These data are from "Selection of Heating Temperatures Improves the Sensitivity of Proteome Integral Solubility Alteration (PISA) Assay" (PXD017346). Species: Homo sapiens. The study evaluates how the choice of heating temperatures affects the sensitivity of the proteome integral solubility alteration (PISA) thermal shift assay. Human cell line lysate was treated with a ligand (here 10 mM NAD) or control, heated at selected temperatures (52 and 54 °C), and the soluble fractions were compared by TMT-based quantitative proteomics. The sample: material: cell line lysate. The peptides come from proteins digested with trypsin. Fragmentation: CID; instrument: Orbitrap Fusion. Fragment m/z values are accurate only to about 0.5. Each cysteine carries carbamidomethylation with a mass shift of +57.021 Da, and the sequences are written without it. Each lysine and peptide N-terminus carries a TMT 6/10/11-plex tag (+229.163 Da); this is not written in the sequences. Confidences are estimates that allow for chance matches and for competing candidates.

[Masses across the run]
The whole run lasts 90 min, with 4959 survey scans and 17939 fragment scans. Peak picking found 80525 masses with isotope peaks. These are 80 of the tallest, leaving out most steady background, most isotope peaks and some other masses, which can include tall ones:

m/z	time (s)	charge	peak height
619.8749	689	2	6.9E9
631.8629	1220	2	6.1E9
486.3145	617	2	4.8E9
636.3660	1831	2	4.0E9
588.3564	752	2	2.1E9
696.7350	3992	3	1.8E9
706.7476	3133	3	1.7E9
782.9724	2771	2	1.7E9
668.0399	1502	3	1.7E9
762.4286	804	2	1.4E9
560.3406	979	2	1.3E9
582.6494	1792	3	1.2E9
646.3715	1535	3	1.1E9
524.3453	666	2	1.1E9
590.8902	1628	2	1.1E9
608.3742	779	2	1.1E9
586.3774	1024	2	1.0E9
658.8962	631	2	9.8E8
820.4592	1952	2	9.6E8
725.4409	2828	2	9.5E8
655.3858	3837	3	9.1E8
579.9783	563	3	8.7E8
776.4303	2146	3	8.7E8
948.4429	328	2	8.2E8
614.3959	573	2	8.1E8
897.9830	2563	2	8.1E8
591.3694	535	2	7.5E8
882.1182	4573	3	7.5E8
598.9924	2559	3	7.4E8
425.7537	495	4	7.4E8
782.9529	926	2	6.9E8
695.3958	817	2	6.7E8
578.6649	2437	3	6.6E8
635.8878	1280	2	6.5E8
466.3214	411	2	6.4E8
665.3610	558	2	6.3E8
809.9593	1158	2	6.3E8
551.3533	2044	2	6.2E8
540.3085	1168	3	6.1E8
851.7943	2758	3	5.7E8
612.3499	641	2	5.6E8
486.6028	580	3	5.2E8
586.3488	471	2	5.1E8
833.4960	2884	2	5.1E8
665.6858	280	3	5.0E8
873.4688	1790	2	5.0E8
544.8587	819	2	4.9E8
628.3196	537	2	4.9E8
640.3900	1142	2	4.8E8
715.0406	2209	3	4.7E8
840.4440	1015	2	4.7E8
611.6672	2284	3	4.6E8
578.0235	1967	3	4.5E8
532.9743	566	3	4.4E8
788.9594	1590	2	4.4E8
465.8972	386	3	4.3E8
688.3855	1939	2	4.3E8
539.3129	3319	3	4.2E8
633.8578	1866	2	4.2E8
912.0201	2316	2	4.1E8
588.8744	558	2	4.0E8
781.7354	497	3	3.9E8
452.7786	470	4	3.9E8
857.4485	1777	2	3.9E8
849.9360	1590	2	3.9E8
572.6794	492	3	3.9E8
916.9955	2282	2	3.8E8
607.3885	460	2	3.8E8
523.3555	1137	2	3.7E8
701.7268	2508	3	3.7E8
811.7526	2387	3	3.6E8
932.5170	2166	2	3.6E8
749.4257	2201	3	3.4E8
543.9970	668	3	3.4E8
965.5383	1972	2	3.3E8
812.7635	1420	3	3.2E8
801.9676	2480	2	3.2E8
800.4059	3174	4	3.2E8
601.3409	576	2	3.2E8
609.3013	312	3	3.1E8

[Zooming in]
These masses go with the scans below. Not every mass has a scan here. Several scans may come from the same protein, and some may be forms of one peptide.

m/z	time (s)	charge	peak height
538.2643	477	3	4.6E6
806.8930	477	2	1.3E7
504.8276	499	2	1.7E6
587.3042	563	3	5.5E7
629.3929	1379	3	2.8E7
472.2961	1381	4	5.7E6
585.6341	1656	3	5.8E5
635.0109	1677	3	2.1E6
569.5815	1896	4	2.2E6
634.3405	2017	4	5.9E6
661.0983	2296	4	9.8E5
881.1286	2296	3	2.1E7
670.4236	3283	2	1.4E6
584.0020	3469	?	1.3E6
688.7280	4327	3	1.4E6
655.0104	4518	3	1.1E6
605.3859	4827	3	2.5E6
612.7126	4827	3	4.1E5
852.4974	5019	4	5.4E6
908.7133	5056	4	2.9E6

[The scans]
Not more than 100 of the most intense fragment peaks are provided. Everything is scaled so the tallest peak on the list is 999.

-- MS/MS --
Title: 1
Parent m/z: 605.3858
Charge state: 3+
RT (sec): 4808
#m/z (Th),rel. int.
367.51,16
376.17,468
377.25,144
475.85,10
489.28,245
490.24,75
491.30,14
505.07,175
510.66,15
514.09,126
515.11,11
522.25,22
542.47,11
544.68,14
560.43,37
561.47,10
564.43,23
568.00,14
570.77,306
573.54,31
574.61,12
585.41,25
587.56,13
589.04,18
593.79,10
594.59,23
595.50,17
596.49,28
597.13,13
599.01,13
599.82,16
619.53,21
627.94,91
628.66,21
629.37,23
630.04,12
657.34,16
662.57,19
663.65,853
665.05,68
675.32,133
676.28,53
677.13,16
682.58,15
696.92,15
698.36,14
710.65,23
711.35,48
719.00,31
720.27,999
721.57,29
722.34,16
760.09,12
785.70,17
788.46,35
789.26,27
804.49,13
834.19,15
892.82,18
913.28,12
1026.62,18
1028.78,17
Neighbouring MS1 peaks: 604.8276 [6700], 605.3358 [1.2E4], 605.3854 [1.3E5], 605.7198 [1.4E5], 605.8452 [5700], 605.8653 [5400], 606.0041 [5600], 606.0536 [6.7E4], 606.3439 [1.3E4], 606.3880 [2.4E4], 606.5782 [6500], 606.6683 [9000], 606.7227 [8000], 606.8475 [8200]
Labelled peaks:
mz,ion
376.17,y1
377.25,y1+i
489.28,y2
490.24,y2+i
505.07,b7-18^2
514.09,b7^2
560.43,y3
561.47,y3+i
570.77,b8^2
585.41,b3
627.94,b9^2
663.65,b10^2
675.32,y4
676.28,y4+i
720.27,b11^2
788.46,y5
Sequence: LLEIQSLLDAIK - 0.99

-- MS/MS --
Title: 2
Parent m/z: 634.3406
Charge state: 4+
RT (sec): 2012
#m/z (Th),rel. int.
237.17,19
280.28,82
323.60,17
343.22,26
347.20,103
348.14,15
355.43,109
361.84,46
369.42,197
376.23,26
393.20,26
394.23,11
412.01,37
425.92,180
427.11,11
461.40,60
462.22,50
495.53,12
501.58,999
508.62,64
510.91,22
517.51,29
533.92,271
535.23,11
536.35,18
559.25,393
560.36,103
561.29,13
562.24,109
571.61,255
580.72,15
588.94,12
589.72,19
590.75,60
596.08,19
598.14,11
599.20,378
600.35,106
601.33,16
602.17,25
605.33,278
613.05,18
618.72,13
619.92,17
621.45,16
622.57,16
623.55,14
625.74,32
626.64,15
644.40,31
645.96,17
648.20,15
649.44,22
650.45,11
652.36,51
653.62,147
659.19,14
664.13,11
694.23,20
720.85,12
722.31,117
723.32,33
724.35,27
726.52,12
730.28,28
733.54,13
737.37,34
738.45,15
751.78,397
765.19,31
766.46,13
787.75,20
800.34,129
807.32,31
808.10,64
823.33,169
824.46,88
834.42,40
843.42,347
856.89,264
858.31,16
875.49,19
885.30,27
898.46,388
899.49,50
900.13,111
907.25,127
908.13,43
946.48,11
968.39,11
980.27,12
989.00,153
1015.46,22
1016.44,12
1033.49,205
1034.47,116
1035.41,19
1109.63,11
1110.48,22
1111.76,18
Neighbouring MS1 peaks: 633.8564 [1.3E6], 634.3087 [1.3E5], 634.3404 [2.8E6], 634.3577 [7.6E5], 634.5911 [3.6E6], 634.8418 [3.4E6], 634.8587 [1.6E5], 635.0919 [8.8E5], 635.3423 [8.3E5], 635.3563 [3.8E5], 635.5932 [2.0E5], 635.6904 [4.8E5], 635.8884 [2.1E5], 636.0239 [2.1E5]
Labelled peaks:
mz,ion
280.28,y5^2
343.22,b1
347.20,y3
361.84,y6^2
369.42,b4^2
425.92,b5^2
461.40,b6^2
501.58,b11^3
510.91,b7^2
533.92,b12^3
559.25,y5
560.36,y5+i
571.61,b13^3
605.33,b14^3
722.31,y6
723.32,y6+i
737.37,b4
738.45,b4+i
751.78,b11^2
800.34,b12^2
807.32,y14^2
823.33,y7
824.46,y7+i
843.42,y15^2
856.89,b13^2
898.46,b14-17^2 or b14-18^2
907.25,b14^2
989.00,b15^2
1015.46,y9-18
1016.44,y9-18+i
1033.49,y9
1034.47,y9+i
Sequence: LPCHLAVRPLDPLTYPDGDR - 0.99

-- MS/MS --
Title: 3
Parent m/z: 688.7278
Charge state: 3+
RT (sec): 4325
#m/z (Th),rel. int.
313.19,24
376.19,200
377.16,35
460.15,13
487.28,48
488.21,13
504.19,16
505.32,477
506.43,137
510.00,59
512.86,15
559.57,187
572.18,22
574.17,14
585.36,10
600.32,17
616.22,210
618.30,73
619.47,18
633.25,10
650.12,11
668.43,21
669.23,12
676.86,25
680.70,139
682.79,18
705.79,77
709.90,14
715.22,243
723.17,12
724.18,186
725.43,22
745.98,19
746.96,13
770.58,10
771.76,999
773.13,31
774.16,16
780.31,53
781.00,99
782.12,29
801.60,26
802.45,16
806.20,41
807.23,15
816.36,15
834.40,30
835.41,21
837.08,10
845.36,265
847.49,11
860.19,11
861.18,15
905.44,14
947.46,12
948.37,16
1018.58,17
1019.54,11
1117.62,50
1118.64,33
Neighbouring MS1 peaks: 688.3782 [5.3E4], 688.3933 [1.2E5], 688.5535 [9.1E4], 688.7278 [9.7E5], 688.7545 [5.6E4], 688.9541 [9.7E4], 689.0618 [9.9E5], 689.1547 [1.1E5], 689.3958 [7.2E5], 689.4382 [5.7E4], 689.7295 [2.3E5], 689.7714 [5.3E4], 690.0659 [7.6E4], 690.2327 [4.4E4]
Labelled peaks:
mz,ion
376.19,y1
377.16,y1+i
487.28,y2-18
488.21,y2-18+i
505.32,y2
506.43,y2+i
510.00,b8^2
559.57,b9^2
616.22,b10^2
618.30,y3
619.47,y3+i
680.70,b11^2 or y10-18^2
715.22,b12-18^2 or b12-17^2
724.18,b12^2
771.76,b13-18^2
780.31,b13^2
834.40,y5
835.41,y5+i
845.36,b14^2
905.44,b7
1117.62,b9
1118.64,b9+i
Sequence: SAADLSMLVLESLEK - 0.99

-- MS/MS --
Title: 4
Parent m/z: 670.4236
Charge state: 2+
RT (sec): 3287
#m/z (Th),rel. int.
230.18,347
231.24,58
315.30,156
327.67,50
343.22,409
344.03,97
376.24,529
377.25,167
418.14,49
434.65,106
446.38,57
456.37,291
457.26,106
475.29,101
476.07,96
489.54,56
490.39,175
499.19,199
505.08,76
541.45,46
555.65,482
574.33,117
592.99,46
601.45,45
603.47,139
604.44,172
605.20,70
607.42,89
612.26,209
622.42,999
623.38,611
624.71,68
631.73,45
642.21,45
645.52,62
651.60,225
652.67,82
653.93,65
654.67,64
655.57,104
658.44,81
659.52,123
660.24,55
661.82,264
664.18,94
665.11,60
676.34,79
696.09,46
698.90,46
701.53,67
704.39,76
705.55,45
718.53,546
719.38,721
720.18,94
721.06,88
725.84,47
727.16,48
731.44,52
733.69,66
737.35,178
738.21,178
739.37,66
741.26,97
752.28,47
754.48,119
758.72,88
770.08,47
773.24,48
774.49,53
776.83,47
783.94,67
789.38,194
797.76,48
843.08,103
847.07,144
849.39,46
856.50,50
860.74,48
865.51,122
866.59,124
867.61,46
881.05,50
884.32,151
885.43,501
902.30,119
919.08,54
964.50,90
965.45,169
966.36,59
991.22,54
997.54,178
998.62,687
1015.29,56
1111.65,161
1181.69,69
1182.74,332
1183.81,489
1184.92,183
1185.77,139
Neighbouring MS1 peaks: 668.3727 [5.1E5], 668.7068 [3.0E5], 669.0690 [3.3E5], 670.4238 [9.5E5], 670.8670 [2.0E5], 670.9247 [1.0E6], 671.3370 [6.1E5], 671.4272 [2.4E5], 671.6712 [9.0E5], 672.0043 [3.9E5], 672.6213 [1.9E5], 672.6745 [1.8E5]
Labelled peaks:
mz,ion
315.30,a1
343.22,b1
376.24,y1
377.25,y1+i
456.37,b2
475.29,y2
499.19,y6^2
603.47,b3
604.44,y3-18
622.42,y3
718.53,b4
737.35,y4
865.51,b5
964.50,b6
997.54,y6
Sequence: ILFDFVK - 0.99

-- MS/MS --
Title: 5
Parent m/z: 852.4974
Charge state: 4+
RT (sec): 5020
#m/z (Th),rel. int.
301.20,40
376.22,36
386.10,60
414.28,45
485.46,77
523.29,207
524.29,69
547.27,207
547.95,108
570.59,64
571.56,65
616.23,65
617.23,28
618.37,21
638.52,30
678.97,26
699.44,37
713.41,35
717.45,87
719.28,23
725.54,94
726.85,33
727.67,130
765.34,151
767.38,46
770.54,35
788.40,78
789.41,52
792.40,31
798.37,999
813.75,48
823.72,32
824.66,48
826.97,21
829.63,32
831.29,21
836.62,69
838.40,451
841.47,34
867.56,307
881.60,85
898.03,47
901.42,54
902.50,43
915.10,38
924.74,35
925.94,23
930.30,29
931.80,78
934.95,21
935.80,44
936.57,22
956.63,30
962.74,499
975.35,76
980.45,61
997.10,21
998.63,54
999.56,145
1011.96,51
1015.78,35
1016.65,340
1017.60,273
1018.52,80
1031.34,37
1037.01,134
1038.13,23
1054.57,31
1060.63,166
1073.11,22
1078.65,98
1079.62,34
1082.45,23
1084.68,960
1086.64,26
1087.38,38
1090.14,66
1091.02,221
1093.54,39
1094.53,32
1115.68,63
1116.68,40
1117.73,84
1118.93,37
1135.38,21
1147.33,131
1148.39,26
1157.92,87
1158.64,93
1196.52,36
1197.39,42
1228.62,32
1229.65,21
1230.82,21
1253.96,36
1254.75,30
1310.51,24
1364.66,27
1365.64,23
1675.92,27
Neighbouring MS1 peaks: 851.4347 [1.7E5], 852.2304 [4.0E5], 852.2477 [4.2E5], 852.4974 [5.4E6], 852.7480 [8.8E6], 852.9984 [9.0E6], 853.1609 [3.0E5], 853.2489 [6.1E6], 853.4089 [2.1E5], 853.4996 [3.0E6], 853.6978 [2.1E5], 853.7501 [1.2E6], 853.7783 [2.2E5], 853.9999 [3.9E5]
Labelled peaks:
mz,ion
301.20,b1
376.22,y1
414.28,b2
485.46,b3
523.29,y2
524.29,y2+i
547.27,y7^2
638.52,y3
699.44,b5-18
717.45,b5
767.38,y4
770.54,b6-18
788.40,b6
838.40,y12^2
999.56,b8-17
1016.65,b8 or y13^2
1037.01,b15^2
1090.14,y14^2
1115.68,b9
1116.68,b9+i
1157.92,b17^2
1228.62,b10
1229.65,b10+i
1253.96,y17^2
1310.51,y18^2
Sequence: ALAMTALDVIFKPELLEGIREDFK - 0.99

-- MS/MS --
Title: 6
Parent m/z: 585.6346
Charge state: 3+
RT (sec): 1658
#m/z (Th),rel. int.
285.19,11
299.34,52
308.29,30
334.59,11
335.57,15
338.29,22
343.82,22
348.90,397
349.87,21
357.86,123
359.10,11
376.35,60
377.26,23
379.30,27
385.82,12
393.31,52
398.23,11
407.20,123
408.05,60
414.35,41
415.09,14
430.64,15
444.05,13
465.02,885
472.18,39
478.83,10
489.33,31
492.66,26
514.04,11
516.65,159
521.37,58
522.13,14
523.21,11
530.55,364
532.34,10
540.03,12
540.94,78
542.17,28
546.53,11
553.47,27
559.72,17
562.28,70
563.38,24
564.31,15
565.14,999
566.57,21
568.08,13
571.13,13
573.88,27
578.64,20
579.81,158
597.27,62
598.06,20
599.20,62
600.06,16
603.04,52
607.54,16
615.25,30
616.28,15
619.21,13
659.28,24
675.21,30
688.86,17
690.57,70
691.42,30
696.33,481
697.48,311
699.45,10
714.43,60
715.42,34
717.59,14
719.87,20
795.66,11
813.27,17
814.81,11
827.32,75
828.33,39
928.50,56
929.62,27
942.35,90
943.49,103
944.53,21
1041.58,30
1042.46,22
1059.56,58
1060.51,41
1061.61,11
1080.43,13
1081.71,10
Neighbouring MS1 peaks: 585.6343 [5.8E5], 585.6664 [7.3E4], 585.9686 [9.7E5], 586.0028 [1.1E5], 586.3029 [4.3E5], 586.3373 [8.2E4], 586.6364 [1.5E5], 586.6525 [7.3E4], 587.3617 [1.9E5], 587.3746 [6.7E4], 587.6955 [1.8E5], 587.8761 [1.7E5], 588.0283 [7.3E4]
Labelled peaks:
mz,ion
348.90,y6^2
357.86,b4^2
379.30,y3
407.20,b5^2
414.35,y7^2
465.02,b6^2
530.55,b7^2
579.81,precursor-18^3
599.20,y5
600.06,y5+i
615.25,b3
616.28,b3+i
696.33,y6
714.43,b4
715.42,b4+i
827.32,y7
828.33,y7+i
928.50,b6
929.62,b6+i
942.35,y8
1059.56,b7
1060.51,b7+i
Sequence: HFTVVDMPGYGFR - 0.99

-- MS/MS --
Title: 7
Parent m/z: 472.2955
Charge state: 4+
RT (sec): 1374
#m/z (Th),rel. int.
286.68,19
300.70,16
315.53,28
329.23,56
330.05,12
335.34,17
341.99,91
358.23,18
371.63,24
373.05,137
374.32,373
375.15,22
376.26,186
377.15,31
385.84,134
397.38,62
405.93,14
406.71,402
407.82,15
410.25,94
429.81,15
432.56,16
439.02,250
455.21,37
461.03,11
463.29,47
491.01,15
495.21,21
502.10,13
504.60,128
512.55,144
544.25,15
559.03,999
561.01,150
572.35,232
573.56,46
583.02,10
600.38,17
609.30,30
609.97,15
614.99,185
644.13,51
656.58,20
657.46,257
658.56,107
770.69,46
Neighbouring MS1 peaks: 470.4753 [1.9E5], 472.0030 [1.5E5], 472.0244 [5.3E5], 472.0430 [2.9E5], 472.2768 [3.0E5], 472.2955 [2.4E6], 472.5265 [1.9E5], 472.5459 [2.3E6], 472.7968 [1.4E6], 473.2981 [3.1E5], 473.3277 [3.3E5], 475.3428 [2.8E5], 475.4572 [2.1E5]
Labelled peaks:
mz,ion
373.05,y8^3
376.26,y1
377.15,y1+i
385.84,b6^2
512.55,b8^2
559.03,y8^2
561.01,b9^2
572.35,y3
609.30,b10^2
644.13,y10^2
657.46,b5
658.56,b5+i
Sequence: GALEGLPRPPPPVK - 0.99

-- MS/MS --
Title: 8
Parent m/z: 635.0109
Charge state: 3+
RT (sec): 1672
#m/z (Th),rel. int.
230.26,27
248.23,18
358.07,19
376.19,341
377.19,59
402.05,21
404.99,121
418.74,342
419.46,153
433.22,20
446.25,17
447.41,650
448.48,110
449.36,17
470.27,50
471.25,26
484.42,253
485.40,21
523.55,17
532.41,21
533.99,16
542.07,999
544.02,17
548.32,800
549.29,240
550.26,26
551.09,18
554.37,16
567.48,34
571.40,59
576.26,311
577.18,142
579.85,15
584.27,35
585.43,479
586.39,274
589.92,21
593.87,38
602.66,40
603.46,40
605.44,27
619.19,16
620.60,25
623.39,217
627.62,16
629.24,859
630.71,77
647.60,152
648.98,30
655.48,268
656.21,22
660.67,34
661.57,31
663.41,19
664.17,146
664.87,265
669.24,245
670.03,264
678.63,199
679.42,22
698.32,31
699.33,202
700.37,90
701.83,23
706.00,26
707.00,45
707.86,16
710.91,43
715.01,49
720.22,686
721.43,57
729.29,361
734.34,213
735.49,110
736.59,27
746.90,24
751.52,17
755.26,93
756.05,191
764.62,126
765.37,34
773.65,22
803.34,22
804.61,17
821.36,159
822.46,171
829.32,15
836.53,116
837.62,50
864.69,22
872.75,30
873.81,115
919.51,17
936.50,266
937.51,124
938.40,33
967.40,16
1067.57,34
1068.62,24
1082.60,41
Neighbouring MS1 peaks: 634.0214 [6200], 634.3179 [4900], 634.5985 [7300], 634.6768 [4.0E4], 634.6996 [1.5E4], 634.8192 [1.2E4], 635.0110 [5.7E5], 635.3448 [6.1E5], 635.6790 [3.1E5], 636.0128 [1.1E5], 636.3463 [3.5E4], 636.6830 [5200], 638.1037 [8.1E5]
Labelled peaks:
mz,ion
376.19,y1
377.19,y1+i
418.74,b5^2
447.41,y2
448.48,y2+i
484.42,b6^2
542.07,b7^2
548.32,y3
549.29,y3+i
576.26,b8-18^2
584.27,b3
585.43,b8^2
602.66,y8^2
629.24,precursor-18^3
669.24,b9-18^2
678.63,b9^2
699.33,b4
700.37,b4+i
729.29,b10^2
734.34,y4
735.49,y4+i
755.26,b11-18^2
764.62,b11^2 or y11-18^2
803.34,y5-18
821.36,y5
836.53,b5
837.62,b5+i
936.50,y6
937.51,y6+i
1067.57,y7
1068.62,y7+i
1082.60,b7
Sequence: QLLDHMDSWTAK - 0.99

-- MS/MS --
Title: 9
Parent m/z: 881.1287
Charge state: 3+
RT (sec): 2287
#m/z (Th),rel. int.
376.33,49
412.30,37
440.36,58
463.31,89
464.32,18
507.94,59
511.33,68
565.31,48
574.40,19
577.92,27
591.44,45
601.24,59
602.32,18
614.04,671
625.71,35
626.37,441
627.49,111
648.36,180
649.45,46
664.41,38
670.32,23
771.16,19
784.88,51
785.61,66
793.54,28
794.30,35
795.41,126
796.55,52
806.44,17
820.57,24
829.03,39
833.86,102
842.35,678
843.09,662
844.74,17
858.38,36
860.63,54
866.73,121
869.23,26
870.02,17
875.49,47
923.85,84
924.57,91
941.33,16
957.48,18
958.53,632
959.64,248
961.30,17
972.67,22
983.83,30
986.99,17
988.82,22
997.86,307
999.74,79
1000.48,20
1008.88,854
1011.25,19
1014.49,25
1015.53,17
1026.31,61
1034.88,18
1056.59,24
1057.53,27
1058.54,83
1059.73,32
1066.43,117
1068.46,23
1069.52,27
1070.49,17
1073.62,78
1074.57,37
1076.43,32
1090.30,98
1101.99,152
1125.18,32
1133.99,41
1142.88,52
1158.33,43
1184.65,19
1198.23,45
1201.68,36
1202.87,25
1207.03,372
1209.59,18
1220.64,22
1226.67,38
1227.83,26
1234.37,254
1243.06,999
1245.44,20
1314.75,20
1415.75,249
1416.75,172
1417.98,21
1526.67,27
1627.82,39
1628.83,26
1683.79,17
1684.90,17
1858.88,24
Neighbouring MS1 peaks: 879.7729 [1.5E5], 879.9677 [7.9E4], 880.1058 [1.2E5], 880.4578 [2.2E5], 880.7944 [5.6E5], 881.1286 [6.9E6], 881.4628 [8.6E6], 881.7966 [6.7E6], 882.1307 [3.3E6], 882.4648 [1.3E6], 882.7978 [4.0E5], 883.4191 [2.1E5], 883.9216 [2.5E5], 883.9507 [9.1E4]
Labelled peaks:
mz,ion
376.33,y1
412.30,a2
440.36,b2
463.31,y2
464.32,y2+i
507.94,b7^2
511.33,b3
591.44,y3
614.04,b9^2
626.37,b4
627.49,b4+i
648.36,y4
649.45,y4+i
664.41,b10^2
784.88,b12^2
795.41,y5
796.55,y5+i
833.86,b13-18^2 or b13-17^2
842.35,b13^2
858.38,b6
923.85,b14^2
958.53,y6
959.64,y6+i
997.86,b15^2
1008.88,y15^2
1014.49,b7
1015.53,b7+i
1056.59,y7-17
1066.43,y16^2
1073.62,y7
1074.57,y7+i
1090.30,b17^2
1101.99,y17^2
1158.33,y18^2
1201.68,y8
1202.87,y8+i
1226.67,b9
1227.83,b9+i
1314.75,y9
1415.75,y10
1416.75,y10+i
1627.82,y12
1628.83,y12+i
1683.79,b13
1684.90,b13+i
Sequence: PLADTMRPDTLQDYFGQSK - 0.99

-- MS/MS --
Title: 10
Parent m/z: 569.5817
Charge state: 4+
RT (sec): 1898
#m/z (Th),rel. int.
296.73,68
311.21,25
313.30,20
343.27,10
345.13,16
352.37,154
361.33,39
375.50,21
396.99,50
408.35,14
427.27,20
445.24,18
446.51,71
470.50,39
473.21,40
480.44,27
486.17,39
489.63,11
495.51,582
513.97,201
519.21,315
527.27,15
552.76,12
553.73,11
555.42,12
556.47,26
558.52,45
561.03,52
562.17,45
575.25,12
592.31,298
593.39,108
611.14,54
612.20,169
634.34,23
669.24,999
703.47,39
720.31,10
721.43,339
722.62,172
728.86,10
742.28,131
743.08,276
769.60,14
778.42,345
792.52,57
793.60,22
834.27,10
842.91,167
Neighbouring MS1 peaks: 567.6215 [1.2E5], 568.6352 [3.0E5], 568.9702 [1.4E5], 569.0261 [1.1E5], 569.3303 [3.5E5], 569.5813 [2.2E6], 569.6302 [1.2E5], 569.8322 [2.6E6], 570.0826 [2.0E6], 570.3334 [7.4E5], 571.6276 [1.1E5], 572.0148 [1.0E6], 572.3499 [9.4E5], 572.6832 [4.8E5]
Labelled peaks:
mz,ion
296.73,y3^2
361.33,y4^2
396.99,y5^2
470.50,y6^2
513.97,b5^2
592.31,y3
593.39,y3+i
612.20,b7^2
669.24,b8^2
703.47,y4-18
721.43,y4
722.62,y4+i
742.28,b9^2
778.42,b10^2
792.52,y5
793.60,y5+i
842.91,b11^2
Sequence: KNPEVPVNFAEFS(-18.01)K - 0.90

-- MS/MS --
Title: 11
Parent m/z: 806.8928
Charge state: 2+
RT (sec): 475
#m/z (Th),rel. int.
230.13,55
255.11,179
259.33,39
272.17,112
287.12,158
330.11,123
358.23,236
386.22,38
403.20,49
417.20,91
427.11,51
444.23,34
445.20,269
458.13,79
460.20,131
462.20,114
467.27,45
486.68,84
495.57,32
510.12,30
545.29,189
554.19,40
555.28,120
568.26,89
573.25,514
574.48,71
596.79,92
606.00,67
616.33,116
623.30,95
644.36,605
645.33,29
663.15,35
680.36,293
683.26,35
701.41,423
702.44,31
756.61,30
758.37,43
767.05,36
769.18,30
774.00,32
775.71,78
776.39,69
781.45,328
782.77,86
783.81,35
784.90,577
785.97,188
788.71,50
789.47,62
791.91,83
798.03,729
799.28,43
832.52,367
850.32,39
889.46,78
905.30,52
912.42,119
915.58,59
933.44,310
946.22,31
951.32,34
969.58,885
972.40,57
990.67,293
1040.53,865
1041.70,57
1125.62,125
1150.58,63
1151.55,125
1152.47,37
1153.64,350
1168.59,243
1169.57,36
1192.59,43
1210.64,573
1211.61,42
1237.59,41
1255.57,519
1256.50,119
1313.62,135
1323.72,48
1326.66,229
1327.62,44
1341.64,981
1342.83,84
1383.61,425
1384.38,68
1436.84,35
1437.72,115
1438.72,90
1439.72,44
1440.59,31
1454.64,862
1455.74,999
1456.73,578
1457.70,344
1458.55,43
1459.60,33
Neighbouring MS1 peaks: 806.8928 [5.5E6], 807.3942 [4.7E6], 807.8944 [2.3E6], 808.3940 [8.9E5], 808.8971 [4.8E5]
Labelled peaks:
mz,ion
255.11,y2-17
259.33,a1
272.17,y2
287.12,b1
358.23,b2
386.22,y3-17
403.20,y3
417.20,a3
445.20,b3
460.20,y4
545.29,a4
555.28,b4-18
573.25,b4
616.33,a5
623.30,y5
644.36,b5
645.33,b5+i
680.36,y6
701.41,b6
702.44,b6+i
781.45,y7
798.03,precursor-18^2
832.52,b7
912.42,y8
915.58,b8-18
933.44,b8
969.58,y9
990.67,b9
1040.53,y10
1041.70,y10+i
1125.62,a10
1150.58,y11-18
1151.55,y11-17
1152.47,y11-17+i
1153.64,b10
1168.59,y11
1169.57,y11+i
1192.59,b11-18
1210.64,b11
1211.61,b11+i
1237.59,y12-18
1255.57,y12
1256.50,y12+i
1313.62,a12
1323.72,b12-18
1326.66,y13
1327.62,y13+i
1341.64,b12
1342.83,b12+i
1438.72,b13
1439.72,b13+i
Sequence: GASQAGMTGYGMPR - 0.99

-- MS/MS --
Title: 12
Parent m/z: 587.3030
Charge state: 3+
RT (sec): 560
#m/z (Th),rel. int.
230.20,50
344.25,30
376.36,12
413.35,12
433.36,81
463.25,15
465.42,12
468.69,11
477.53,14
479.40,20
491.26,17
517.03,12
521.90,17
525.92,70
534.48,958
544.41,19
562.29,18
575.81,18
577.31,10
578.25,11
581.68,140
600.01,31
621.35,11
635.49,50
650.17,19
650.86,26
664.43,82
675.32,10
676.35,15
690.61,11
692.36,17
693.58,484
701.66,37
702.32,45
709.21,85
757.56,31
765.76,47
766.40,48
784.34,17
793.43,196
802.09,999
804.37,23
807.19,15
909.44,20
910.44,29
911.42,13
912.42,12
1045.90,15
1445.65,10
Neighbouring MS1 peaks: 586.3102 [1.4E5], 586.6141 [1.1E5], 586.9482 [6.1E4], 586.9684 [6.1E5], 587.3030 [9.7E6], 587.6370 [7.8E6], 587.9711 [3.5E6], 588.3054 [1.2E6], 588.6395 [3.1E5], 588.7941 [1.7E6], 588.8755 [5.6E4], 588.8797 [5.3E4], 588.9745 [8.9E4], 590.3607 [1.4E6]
Labelled peaks: no ion series assigned
Sequence: unidentified

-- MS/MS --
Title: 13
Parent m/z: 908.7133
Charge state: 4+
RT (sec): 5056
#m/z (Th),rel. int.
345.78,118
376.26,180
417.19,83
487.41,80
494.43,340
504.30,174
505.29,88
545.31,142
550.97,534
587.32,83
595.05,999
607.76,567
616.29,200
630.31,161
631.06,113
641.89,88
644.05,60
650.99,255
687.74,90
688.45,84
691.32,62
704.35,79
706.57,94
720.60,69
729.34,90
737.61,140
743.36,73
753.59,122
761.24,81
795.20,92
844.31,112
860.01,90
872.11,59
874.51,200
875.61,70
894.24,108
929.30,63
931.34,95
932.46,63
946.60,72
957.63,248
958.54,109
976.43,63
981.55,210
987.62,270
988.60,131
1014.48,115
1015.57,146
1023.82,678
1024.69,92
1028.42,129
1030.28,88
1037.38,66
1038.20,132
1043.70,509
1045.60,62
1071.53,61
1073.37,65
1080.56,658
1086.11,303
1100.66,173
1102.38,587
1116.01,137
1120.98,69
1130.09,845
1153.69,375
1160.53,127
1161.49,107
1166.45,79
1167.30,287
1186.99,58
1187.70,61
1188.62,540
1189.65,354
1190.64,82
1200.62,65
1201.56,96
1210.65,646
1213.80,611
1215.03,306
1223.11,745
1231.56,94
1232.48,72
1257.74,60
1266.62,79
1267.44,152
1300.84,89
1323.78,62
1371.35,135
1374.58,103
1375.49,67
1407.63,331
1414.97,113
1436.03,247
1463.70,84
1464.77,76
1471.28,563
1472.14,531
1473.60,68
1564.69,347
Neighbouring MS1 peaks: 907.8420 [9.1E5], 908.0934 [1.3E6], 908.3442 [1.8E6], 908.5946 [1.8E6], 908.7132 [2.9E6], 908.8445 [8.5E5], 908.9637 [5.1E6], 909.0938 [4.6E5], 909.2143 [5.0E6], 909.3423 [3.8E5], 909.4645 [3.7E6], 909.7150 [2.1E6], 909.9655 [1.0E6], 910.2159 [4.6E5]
Labelled peaks:
mz,ion
417.19,y3
545.31,y4
587.32,b3
595.05,y10^2
616.29,y5
729.34,y6
737.61,y13^2
743.36,b5-18
761.24,b5
844.31,y7
874.51,b6
875.61,b6+i
931.34,y8
932.46,y8+i
987.62,b7
988.60,b7+i
1023.82,b16^2
1080.56,b17^2
1100.66,b8
1102.38,y19^2
1130.09,b18^2
1166.45,y20^2
1188.62,y10
1189.65,y10+i
1213.80,b9
1223.11,b20^2
1257.74,y22-18^2
1266.62,y22^2
1300.84,b10
1374.58,y12
1375.49,y12+i
1473.60,y13
Sequence: EDLSSIILLSEEDLQMLVDAPCSDLAQELR - 0.99

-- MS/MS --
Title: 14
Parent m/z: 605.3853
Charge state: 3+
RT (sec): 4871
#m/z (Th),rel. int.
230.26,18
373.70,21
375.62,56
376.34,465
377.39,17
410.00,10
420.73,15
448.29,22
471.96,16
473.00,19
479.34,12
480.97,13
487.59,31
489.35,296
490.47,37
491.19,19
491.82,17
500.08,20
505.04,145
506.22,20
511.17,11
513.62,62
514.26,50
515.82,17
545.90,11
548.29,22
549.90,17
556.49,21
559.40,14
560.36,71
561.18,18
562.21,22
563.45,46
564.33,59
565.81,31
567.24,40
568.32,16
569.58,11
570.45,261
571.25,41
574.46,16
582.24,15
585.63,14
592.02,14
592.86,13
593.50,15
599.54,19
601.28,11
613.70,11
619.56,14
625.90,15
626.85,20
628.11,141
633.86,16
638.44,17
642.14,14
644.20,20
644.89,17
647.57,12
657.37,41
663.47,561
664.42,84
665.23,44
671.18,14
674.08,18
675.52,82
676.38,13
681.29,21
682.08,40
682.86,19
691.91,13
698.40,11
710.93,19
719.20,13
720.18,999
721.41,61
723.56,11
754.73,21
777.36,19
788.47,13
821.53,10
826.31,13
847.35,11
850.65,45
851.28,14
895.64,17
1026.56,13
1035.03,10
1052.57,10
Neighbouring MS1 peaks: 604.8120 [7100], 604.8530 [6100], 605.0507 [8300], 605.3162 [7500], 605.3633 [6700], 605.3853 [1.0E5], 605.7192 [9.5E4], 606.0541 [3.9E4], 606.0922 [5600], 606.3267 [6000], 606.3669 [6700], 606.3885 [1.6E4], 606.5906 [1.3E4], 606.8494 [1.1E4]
The same precursor as scan 1. The peaks in common include scan 1's b8^2, b9^2, b10^2, b11^2, y1, y2, y3 and y4.
Labelled peaks:
mz,ion
376.34,y1
377.39,y1+i
448.29,b6-18^2
489.35,y2
490.47,y2+i
505.04,b7-18^2
560.36,y3
561.18,y3+i
570.45,b8^2
628.11,b9^2
657.37,y4-18
663.47,b10^2
675.52,y4
676.38,y4+i
720.18,b11^2
Sequence: LLEIQSLLDAIK - 0.99

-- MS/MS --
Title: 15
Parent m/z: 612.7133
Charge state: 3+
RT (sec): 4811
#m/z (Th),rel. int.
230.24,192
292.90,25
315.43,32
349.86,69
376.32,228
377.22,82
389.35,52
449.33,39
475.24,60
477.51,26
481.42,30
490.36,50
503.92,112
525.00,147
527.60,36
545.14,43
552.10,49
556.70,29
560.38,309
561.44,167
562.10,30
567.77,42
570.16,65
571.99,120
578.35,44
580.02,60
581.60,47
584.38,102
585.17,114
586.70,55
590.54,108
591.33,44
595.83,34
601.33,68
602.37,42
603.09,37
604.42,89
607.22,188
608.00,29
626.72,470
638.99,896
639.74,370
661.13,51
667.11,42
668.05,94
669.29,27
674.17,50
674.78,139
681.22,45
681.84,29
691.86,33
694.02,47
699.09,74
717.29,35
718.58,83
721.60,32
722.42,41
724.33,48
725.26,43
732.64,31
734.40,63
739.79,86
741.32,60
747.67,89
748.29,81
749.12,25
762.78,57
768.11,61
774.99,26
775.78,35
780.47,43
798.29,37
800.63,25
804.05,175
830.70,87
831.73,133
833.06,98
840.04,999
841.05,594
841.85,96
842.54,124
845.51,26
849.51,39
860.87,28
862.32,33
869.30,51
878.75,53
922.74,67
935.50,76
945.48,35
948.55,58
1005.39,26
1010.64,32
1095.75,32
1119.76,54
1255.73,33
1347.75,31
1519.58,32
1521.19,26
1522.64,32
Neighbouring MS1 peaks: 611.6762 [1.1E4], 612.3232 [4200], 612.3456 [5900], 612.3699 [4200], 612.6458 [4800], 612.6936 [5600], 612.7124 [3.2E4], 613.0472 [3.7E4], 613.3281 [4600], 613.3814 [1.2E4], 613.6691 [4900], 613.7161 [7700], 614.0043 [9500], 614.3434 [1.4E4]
Labelled peaks:
mz,ion
376.32,y1
475.24,y2
490.36,b2
560.38,b7^2
800.63,b5
1119.76,b7
Sequence: FLGPRYRELVK - 0.15; LLEIQSLLDAIK with a sodium ion in place of a proton (+21.982 Da); the site is not settled - 0.10
Another sequence also explains some of the peaks.

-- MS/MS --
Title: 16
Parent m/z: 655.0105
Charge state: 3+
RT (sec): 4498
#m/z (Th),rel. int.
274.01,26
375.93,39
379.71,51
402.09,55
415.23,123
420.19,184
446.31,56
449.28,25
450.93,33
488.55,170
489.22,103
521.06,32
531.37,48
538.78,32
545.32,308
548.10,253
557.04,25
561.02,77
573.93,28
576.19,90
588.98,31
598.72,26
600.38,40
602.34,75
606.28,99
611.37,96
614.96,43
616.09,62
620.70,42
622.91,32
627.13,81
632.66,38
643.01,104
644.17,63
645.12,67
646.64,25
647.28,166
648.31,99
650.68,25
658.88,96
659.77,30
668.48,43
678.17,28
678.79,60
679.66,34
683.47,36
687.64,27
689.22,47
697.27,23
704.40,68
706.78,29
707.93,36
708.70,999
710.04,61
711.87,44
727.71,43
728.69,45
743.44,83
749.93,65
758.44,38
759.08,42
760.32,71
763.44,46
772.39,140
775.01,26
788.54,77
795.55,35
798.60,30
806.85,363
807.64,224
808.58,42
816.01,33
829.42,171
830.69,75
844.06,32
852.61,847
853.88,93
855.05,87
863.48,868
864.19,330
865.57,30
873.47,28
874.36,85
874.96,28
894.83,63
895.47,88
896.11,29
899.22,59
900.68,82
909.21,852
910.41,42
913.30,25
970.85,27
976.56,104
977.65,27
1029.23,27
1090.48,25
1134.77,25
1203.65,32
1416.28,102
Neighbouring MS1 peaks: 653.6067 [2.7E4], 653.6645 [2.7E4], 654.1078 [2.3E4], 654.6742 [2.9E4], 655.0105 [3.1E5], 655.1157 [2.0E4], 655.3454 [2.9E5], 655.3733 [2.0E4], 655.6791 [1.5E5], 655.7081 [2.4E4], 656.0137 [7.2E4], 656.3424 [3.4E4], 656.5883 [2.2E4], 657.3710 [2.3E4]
Labelled peaks:
mz,ion
415.23,b6^2
420.19,y3
488.55,b7^2
545.32,b8^2
548.10,y4
602.34,b9^2
647.28,y5
658.88,b10^2
708.70,b11^2
743.44,y6-17
758.44,b5
760.32,y6
772.39,b12^2
829.42,b6
852.61,b13^2
874.36,y7
909.21,b14^2
976.56,b7
977.65,b7+i
1203.65,b9
Sequence: GDLENAFLNLVQCIQ - 0.90

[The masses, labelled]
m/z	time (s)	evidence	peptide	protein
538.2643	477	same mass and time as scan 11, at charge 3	GASQAGMTGYGMPR	TAGLN2 (or a close relative)
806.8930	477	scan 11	GASQAGMTGYGMPR	TAGLN2 (or a close relative)
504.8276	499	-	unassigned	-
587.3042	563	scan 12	unassigned	-
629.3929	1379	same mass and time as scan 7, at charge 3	GALEGLPRPPPPVK	PM20D2
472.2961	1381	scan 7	GALEGLPRPPPPVK	PM20D2
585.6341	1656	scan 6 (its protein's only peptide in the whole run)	HFTVVDMPGYGFR	GTPBP8 (rests on one peptide)
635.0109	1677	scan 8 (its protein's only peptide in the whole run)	QLLDHMDSWTAK	TMEM209 (rests on one peptide)
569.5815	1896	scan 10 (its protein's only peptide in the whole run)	KNPEVPVNFAEFS(-18.01)K	HMGB3 (rests on one peptide)
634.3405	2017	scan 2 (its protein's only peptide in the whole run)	LPCHLAVRPLDPLTYPDGDR	FAM185A (rests on one peptide)
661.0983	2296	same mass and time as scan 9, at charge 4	PLADTMRPDTLQDYFGQSK	WRNIP1
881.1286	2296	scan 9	PLADTMRPDTLQDYFGQSK	WRNIP1
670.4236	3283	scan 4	ILFDFVK	EIF5
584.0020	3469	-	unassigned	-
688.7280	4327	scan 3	SAADLSMLVLESLEK	GET4
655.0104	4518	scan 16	GDLENAFLNLVQCIQ	ANXA2
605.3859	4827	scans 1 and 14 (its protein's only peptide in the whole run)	LLEIQSLLDAIK	MRFAP1L2 (rests on one peptide)
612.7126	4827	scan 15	FLGPRYRELVK (only a guess)	-
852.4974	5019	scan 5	ALAMTALDVIFKPELLEGIREDFK	PM20D2
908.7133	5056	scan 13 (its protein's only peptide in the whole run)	EDLSSIILLSEEDLQMLVDAPCSDLAQELR	DFFA (rests on one peptide)

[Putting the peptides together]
- Scans 5 and 7: 2 peptides of Xaa-Arg dipeptidase (PM20D2, Q8IYS1). These scans cover residues 142-155 and 400-423 of its 436 residues.